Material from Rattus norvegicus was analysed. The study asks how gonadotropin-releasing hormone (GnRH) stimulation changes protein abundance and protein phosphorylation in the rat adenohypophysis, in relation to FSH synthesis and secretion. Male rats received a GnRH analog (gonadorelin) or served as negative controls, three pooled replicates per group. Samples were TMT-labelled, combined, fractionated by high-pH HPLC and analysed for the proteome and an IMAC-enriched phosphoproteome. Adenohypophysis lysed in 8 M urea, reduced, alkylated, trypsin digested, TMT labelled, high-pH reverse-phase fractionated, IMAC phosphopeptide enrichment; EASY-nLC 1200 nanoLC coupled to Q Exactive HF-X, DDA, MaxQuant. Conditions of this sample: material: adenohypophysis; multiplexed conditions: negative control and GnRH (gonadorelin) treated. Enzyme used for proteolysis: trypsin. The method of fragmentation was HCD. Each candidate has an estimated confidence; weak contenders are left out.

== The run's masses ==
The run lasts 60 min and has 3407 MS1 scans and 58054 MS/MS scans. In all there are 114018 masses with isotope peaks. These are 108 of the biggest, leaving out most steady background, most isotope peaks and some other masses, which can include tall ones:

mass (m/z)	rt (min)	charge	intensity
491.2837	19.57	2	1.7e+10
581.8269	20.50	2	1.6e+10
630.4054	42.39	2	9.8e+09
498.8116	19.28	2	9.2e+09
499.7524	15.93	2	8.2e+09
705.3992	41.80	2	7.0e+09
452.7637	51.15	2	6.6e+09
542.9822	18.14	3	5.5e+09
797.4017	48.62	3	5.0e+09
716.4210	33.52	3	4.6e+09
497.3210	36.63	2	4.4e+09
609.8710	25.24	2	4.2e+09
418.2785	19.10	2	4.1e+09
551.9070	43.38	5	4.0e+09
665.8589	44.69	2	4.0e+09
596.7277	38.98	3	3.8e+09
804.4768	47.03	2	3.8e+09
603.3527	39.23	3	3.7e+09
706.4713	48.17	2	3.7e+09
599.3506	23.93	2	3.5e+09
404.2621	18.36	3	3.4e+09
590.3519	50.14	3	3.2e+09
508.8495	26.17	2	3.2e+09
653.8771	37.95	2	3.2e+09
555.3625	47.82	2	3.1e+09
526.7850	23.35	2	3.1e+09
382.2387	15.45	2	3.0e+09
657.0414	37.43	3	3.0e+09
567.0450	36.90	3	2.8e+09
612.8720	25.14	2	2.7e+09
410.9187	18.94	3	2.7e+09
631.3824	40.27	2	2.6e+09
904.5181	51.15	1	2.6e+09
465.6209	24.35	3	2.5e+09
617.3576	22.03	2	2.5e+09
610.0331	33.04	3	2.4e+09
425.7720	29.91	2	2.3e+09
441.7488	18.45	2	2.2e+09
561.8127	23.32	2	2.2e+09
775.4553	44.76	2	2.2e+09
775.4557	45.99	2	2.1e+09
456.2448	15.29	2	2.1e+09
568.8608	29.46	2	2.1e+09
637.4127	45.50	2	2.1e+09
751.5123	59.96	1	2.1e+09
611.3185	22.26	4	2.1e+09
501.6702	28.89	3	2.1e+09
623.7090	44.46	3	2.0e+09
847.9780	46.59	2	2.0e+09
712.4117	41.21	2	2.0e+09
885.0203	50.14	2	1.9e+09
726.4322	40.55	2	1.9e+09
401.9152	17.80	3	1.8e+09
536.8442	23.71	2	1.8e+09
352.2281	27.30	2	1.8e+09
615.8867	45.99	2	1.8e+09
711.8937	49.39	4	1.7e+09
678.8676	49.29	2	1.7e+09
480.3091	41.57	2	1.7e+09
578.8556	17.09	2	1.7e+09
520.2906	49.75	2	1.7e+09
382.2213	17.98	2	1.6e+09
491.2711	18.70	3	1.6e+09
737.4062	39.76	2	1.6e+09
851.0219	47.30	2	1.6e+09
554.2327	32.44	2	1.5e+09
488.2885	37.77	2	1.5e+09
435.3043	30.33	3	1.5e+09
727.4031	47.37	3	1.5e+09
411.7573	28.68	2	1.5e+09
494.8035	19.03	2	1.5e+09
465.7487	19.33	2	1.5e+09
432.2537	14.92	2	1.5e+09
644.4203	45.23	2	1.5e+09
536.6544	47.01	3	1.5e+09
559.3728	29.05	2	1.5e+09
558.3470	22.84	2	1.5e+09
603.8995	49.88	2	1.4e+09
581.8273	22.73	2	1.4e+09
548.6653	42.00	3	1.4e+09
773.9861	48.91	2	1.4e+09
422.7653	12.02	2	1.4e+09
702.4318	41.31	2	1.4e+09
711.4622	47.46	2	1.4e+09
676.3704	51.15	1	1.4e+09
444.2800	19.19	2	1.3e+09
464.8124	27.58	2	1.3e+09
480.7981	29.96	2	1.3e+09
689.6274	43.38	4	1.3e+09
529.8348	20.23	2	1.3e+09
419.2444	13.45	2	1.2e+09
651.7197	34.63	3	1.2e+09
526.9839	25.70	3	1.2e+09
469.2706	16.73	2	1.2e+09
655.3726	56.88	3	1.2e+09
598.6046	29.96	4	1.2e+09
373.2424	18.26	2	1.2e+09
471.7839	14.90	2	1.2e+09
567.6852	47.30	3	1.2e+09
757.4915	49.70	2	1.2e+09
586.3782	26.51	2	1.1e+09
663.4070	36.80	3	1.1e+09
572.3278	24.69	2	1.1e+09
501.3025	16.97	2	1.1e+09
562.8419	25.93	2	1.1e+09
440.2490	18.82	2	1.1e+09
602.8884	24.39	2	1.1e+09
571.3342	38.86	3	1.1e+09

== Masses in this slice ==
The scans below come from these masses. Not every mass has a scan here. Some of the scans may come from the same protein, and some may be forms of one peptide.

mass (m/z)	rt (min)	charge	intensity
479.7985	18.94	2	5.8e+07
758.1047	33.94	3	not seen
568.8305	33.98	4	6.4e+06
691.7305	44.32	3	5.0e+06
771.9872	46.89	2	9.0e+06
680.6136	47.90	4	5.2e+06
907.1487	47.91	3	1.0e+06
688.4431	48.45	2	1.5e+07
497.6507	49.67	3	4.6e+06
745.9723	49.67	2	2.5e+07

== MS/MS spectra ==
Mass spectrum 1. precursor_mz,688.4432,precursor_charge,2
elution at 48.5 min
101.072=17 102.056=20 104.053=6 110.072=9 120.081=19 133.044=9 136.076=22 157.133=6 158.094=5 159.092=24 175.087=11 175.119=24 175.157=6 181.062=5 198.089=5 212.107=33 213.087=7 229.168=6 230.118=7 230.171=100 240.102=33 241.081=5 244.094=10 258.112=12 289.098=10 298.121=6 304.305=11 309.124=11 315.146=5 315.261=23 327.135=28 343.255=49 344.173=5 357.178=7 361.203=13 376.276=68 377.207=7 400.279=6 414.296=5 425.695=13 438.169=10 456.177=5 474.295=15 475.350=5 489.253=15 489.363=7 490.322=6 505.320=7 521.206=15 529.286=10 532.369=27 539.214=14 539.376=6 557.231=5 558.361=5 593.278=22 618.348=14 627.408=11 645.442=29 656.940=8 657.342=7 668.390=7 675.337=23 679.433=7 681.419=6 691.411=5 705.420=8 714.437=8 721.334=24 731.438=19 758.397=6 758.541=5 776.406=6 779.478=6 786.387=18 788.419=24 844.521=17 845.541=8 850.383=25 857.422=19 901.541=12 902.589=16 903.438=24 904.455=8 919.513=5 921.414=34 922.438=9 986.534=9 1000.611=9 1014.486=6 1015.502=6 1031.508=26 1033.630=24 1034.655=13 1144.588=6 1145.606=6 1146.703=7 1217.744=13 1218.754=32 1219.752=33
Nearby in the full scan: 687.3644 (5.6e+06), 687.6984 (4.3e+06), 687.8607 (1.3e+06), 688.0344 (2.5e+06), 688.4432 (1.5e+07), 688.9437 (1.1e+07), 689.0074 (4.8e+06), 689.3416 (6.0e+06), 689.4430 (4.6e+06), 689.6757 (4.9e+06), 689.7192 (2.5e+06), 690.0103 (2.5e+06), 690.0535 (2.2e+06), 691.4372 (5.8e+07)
Assignments: {"y1": 376.276, "y2": 475.350, "y3": 532.369, "y4": 645.442, "y5": 758.541, "y7": 902.589, "y8": 1033.630, "b1": 343.255, "b2": 474.295, "b4": 618.348, "b5": 731.438, "b6": 844.521, "b7": 901.541, "b8": 1000.611, "a1": 315.261, "parent-18^2": 679.433, "M immonium": 104.053, "intact tag": 230.171}
Peptide: [TMT6plex]-LMGSILGVK[TMT6plex] (high)
Protein: Thyroid hormone receptor interactor 11 (Trip11, D4ABD7)
Probable second peptide in the scan: [TMT6plex]-M[Oxidation]TDQEAIQDLWQWR/3 at m/z 689.01, with y1 175.119, b3 593.278, y4 675.337, y5 788.419, b5 850.383, y7 1031.508, y8 1144.588

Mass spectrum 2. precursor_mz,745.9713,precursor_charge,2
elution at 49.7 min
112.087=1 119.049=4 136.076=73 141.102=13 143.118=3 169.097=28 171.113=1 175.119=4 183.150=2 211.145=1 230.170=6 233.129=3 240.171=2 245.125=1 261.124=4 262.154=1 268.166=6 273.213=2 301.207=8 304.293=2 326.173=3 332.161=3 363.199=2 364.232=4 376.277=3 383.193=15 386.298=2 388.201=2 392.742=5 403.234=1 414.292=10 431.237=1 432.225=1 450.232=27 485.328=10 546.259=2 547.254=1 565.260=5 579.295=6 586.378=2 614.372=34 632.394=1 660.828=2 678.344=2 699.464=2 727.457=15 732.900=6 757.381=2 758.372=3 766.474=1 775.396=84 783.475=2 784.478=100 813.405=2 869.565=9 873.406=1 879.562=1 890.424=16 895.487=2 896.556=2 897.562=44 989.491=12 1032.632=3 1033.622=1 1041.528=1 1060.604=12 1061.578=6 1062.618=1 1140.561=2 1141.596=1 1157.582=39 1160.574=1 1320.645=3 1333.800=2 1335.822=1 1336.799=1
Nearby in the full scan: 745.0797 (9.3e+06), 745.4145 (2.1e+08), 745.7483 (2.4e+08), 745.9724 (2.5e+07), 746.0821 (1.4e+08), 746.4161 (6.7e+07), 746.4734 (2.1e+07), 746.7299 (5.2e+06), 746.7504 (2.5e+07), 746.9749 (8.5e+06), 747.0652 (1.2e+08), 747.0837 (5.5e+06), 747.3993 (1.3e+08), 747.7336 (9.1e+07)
Assignments: {"y1": 376.277, "b1": 301.207, "b2": 414.292, "b3": 485.328, "b4": 632.394, "a1": 273.213, "a2": 386.298, "intact tag": 230.170}
Peptide: [TMT6plex]-ALAFEQLLK[TMT6plex] (low) or [TMT6plex]-ALAFEQIIK[TMT6plex] (low)
Protein: Thyroid hormone receptor interactor 11 (Trip11, D4ABD7)

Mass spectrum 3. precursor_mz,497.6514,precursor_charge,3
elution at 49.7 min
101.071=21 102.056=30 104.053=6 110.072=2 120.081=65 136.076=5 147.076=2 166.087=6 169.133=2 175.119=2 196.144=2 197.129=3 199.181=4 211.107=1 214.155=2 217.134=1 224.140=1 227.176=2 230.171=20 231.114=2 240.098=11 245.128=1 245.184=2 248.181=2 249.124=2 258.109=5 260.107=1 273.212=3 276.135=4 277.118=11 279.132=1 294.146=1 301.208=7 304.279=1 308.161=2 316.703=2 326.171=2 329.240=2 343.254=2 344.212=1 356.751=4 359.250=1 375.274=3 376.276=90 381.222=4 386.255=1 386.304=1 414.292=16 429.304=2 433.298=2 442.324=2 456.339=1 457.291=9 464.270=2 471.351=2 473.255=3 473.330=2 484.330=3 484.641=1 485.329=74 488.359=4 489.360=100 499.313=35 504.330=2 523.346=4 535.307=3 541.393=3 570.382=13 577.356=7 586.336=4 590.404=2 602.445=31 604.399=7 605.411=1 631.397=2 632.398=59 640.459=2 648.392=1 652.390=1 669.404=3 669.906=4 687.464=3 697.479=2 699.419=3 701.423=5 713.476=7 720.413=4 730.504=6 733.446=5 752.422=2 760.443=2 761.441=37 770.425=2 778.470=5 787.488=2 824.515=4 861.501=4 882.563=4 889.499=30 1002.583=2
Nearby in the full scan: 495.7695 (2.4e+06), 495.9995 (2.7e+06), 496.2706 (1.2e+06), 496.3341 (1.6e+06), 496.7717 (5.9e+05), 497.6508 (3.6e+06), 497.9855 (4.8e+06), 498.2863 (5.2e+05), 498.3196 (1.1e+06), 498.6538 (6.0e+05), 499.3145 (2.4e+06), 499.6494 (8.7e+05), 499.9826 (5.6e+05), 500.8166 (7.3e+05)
Assignments: {"y1": 376.276, "y2": 489.360, "y2^2": 245.184, "y3": 602.445, "y4": 730.504, "b1": 301.208, "b2": 414.292, "b3": 485.329, "b4": 632.398, "b5": 761.441, "b6": 889.499, "b7": 1002.583, "y1-17": 359.250, "y2-18": 471.351, "y4-17": 713.476, "a1": 273.212, "a4": 604.399, "a5": 733.446, "a6": 861.501, "internal LL-28": 199.181, "internal LL": 227.176, "internal EQ-18": 240.098, "internal FE-28": 249.124, "internal EQ": 258.109, "internal FE": 277.118, "Q immonium": 101.071, "E immonium": 102.056, "F immonium": 120.081, "intact tag": 230.171}
Peptide: [TMT6plex]-ALAFEQLLK[TMT6plex] (low) or [TMT6plex]-ALAFEQIIK[TMT6plex] (low)
Protein: Thyroid hormone receptor interactor 11 (Trip11, D4ABD7)

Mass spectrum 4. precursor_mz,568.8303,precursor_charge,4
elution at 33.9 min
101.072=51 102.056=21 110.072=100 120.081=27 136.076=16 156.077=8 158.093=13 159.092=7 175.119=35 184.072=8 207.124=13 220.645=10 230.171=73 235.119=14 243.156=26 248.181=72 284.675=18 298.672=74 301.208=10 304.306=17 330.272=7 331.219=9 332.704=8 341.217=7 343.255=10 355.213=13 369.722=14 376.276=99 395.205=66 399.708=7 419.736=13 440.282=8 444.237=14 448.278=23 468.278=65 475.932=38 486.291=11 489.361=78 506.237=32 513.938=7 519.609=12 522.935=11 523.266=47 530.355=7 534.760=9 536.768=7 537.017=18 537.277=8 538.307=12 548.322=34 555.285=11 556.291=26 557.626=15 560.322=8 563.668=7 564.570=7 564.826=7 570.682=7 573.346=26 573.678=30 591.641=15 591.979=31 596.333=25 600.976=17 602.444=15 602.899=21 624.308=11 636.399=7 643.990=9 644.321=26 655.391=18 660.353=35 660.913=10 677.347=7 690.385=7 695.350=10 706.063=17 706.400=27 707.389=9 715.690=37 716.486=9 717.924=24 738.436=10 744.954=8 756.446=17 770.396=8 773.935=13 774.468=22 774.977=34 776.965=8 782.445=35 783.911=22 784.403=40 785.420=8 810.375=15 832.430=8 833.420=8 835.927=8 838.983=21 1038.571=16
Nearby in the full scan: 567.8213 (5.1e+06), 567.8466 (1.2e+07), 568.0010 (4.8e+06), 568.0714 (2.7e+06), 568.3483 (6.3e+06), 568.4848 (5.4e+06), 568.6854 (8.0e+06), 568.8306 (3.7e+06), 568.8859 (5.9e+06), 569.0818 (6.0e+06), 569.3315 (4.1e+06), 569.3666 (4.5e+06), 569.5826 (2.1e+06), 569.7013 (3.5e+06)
Assignments: {"y1": 376.276, "y2": 489.361, "y3": 602.444, "y4": 716.486, "y6^2": 602.899, "y8^2": 717.924, "y9^2": 782.445, "y10^2": 838.983, "b1": 331.219, "b2": 468.278, "b3": 596.333, "b3^2": 298.672, "b4^2": 355.213, "b5^2": 419.736, "b7^2": 534.760, "b8^3": 475.932, "b9^3": 519.609, "b10^2": 835.927, "b10^3": 557.626, "y9-17^2": 773.935, "b9-17^2": 770.396, "a2": 440.282, "parent-17^4": 564.570, "internal NII": 341.217, "Q immonium": 101.072, "E immonium": 102.056, "H immonium": 110.072, "intact tag": 230.171, "parent-17^4+i": 564.826}
Peptide: [TMT6plex]-THQLEDDK[TMT6plex]MNIIK[TMT6plex] (high)
Protein: Thyroid hormone receptor interactor 11 (Trip11, D4ABD7)

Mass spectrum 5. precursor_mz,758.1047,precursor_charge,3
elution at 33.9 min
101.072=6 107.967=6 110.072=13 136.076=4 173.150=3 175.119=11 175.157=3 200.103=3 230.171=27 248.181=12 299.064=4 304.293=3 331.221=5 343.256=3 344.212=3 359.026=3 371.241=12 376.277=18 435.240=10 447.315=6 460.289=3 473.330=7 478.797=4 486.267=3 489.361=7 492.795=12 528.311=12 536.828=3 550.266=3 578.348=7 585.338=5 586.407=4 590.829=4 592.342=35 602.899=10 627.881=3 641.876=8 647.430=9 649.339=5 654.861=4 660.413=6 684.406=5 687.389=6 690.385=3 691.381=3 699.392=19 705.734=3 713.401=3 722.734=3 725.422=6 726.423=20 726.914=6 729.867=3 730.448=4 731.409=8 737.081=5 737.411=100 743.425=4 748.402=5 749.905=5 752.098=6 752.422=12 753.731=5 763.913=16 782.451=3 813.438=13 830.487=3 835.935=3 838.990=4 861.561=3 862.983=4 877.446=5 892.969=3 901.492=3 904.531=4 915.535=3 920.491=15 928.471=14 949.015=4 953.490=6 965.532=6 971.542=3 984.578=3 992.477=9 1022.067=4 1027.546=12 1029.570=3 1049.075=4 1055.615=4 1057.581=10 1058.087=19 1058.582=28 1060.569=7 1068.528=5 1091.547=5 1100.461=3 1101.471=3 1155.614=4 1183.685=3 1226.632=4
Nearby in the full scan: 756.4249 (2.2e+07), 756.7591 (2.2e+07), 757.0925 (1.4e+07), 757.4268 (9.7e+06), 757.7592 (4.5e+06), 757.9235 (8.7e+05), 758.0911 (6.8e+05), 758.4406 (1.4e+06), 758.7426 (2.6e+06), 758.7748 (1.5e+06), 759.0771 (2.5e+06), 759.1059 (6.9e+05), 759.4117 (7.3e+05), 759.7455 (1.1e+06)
The same neutral mass as scan 4, at another charge and at about the same time. Shared peaks include scan 4's b1, b10^2, y1, y2, y6^2, y9^2 and y10^2.
Assignments: {"y1": 376.277, "y2": 489.361, "y6^2": 602.899, "y7^2": 660.413, "y9^2": 782.451, "y10^2": 838.990, "y12^2": 971.542, "b1": 331.221, "b6": 953.490, "b7": 1068.528, "b8^2": 713.401, "b10^2": 835.935, "b12^2": 949.015, "parent-18^3": 752.098, "parent-17^3": 752.422, "Q immonium": 101.072, "H immonium": 110.072, "intact tag": 230.171}
Peptide: [TMT6plex]-THQLEDDK[TMT6plex]MNIIK[TMT6plex] (fairly high)
Protein: Thyroid hormone receptor interactor 11 (Trip11, D4ABD7)
Probable second peptide in the scan: [TMT6plex]-RLQQTQAQVDEVVDIM[Oxidation]R/3 at m/z 758.74, with y1 175.119, y3 435.240, y4 550.266, y5 649.339, y6 748.402, y7 877.446, b6 984.578, y8 992.477, b7 1055.615, y9 1091.547, b8 1183.685

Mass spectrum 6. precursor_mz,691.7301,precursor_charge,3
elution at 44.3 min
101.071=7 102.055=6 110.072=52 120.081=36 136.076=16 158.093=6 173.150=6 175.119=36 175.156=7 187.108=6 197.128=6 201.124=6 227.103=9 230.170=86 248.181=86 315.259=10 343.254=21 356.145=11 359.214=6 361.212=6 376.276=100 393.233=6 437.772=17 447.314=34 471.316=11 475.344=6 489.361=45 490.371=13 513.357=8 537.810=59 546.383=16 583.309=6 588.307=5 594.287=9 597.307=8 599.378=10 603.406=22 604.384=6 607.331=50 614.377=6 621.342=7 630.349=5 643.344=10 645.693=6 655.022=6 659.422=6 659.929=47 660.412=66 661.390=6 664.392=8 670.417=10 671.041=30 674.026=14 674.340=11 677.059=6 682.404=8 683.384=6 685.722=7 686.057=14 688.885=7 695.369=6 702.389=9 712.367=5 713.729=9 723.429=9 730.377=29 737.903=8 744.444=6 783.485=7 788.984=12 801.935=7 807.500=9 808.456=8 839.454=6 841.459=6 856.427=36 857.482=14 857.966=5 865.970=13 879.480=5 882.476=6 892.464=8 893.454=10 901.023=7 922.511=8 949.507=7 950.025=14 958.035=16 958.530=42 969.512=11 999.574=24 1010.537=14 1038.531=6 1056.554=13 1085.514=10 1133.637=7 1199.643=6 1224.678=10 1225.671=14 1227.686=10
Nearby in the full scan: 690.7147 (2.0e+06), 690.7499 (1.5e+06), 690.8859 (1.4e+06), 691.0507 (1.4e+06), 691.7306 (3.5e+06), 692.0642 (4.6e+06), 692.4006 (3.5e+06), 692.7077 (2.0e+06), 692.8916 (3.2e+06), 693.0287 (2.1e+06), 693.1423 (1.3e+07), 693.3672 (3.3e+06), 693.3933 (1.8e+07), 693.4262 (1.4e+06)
Assignments: {"y1": 175.119, "y5^2": 437.772, "y7^2": 537.810, "y10^2": 702.389, "y11^2": 737.903, "y12^2": 801.935, "y13^2": 865.970, "b1": 343.254, "b2": 471.316, "b3": 599.378, "b4": 670.417, "b5": 783.485, "b7": 999.574, "b9": 1199.643, "b13^2": 950.025, "y1-17": 158.093, "a1": 315.259, "parent-18^3": 685.722, "parent-17^3": 686.057, "Q immonium": 101.071, "E immonium": 102.055, "intact tag": 230.170}
Peptide: [TMT6plex]-LQQALTDAENEVK[TMT6plex]R (high)
Protein: Thyroid hormone receptor interactor 11 (Trip11, D4ABD7)

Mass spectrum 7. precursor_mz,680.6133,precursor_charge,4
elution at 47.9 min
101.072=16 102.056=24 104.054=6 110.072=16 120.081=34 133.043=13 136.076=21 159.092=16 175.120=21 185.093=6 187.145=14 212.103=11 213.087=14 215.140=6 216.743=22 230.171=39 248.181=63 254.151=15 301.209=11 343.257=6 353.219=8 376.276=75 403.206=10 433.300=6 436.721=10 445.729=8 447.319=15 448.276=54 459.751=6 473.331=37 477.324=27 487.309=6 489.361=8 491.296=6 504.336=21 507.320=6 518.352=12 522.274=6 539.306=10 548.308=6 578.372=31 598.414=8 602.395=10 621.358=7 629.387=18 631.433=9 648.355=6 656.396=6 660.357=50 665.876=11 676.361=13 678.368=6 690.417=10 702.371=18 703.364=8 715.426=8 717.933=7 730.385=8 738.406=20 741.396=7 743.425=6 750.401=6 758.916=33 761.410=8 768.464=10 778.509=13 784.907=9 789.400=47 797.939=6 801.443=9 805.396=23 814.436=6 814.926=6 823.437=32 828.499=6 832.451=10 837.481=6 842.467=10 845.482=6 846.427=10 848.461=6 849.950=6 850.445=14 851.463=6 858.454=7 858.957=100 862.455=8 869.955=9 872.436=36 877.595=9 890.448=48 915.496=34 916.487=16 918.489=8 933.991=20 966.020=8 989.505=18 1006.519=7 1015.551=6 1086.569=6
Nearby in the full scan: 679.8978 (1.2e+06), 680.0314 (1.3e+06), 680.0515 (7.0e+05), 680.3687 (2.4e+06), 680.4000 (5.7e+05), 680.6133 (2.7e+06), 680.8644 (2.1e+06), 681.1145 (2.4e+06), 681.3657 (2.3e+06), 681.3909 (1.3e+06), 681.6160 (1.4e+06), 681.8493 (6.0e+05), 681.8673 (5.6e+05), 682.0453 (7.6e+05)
Assignments: {"y1": 376.276, "y2": 477.324, "y3": 578.372, "y4": 738.406, "y12^2": 801.443, "b3": 548.308, "b4": 676.361, "b5": 805.396, "b6": 918.489, "b11^2": 741.396, "b12^2": 784.907, "b14^2": 869.955, "b13-18^2": 832.451, "Q immonium": 101.072, "E immonium": 102.056, "H immonium": 110.072, "F immonium": 120.081, "C(cam) immonium": 133.043, "intact tag": 230.171}
Peptide: [TMT6plex]-NFGQELAQVQHSIGQ[Deamidated]LC[Carbamidomethyl]TTK[TMT6plex] selected as M+1 (low) or [TMT6plex]-NFGQELAQVQHSIGQLC[Carbamidomethyl]TTK[TMT6plex] selected as M+2 (low)
Protein: Thyroid hormone receptor interactor 11 (Trip11, D4ABD7)

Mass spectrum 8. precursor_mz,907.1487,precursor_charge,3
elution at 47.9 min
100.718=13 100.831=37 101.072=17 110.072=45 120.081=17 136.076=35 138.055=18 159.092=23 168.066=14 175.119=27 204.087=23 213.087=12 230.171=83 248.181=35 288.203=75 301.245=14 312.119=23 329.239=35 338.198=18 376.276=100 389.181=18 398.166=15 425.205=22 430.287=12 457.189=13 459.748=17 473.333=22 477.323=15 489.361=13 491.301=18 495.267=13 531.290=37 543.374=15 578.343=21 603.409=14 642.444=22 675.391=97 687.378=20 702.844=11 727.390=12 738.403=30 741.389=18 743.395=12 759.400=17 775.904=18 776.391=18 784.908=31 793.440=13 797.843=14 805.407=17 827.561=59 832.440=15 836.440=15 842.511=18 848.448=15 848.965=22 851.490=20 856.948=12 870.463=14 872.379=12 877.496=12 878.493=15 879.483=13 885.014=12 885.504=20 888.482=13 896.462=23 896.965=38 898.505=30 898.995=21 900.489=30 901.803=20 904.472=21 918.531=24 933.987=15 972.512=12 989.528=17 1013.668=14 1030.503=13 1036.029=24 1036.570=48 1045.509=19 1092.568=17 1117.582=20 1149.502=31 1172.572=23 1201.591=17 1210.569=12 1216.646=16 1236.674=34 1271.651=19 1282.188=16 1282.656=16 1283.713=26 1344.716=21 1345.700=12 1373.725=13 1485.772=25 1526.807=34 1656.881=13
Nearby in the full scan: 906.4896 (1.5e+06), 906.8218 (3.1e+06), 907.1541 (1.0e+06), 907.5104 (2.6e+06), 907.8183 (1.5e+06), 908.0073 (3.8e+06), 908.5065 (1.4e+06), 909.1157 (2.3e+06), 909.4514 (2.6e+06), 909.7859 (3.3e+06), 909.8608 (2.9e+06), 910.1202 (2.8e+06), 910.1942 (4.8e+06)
Assignments: {"y1": 376.276, "y2": 477.323, "y4": 738.403, "y5": 851.490, "y7": 1036.570, "y9": 1236.674, "y10^2": 687.378, "y14^2": 900.489, "b5": 805.407, "b7": 989.528, "b8": 1117.582, "b9": 1216.646, "b10": 1344.716, "b11^2": 741.389, "b12^2": 784.908, "b15^2": 933.987, "b7-17": 972.512, "b12-18^2": 775.904, "b12-17^2": 776.391, "b13-18^2": 832.440, "Q immonium": 101.072, "H immonium": 110.072, "F immonium": 120.081, "intact tag": 230.171}
Peptide: [TMT6plex]-NFGQELAQVQHSIGQLC[Carbamidomethyl]TTK[TMT6plex] selected as M+2 (fairly high)
Protein: Thyroid hormone receptor interactor 11 (Trip11, D4ABD7)

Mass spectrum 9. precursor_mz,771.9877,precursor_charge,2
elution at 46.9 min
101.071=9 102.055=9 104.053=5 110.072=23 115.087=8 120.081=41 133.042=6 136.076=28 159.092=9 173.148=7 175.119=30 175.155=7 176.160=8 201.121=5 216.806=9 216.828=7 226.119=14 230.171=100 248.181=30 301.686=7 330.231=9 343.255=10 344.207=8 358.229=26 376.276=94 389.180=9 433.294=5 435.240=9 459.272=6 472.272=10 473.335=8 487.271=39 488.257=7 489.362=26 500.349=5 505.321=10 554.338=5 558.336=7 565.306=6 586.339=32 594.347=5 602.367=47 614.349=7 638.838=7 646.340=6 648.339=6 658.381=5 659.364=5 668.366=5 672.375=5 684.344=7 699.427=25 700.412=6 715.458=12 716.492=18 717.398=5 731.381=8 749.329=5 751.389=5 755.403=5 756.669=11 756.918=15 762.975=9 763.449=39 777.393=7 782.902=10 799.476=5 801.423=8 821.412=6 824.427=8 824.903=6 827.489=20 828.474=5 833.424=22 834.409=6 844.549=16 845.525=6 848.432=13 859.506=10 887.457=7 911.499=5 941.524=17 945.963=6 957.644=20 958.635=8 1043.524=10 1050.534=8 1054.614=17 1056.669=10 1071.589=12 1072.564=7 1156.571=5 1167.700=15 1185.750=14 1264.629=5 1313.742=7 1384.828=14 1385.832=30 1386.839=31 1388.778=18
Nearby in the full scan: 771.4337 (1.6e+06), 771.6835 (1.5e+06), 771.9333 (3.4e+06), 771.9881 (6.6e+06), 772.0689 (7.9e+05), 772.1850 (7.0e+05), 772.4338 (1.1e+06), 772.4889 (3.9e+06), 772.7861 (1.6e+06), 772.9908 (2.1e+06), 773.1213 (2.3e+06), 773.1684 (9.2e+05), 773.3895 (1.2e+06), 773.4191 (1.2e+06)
Assignments: {"y1": 376.276, "y2": 489.362, "y4": 716.492, "y5": 844.549, "y6": 957.644, "y8": 1185.750, "b1": 358.229, "b2": 487.271, "b3": 586.339, "b4": 699.427, "b5": 827.489, "b6": 941.524, "b7": 1054.614, "b8": 1167.700, "a1": 330.231, "a2": 459.272, "a3": 558.336, "parent-18^2": 762.975, "Q immonium": 101.071, "E immonium": 102.055, "intact tag": 230.171}
Peptide: [TMT6plex]-QEVLQNLLK[TMT6plex] (high)
Protein: Thyroid hormone receptor interactor 11 (Trip11, D4ABD7)

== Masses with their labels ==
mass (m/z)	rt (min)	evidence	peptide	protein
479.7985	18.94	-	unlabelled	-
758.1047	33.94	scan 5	[TMT6plex]-THQLEDDK[TMT6plex]MNIIK[TMT6plex]	Trip11
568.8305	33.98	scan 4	[TMT6plex]-THQLEDDK[TMT6plex]MNIIK[TMT6plex]	Trip11
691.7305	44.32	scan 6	[TMT6plex]-LQQALTDAENEVK[TMT6plex]R	Trip11
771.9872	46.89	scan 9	[TMT6plex]-QEVLQNLLK[TMT6plex]	Trip11
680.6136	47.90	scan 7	[TMT6plex]-NFGQELAQVQHSIGQ[Deamidated]LC[Carbamidomethyl]TTK[TMT6plex] selected as M+1 (uncertain)	Trip11
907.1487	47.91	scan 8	[TMT6plex]-NFGQELAQVQHSIGQLC[Carbamidomethyl]TTK[TMT6plex] selected as M+2	Trip11
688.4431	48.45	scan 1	[TMT6plex]-LMGSILGVK[TMT6plex]	Trip11
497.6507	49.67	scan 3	[TMT6plex]-ALAFEQLLK[TMT6plex] (I or L uncertain)	Trip11
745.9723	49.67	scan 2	[TMT6plex]-ALAFEQLLK[TMT6plex] (I or L uncertain)	Trip11

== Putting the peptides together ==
- Scans 1, 2, 3, 4, 5, 6, 7, 8 and 9: 6 peptides of Thyroid hormone receptor interactor 11 (Trip11, D4ABD7). These scans cover residues 324-337, 477-489, 1214-1233, 1333-1341, 1438-1446 and 1736-1744 of its 1910 residues.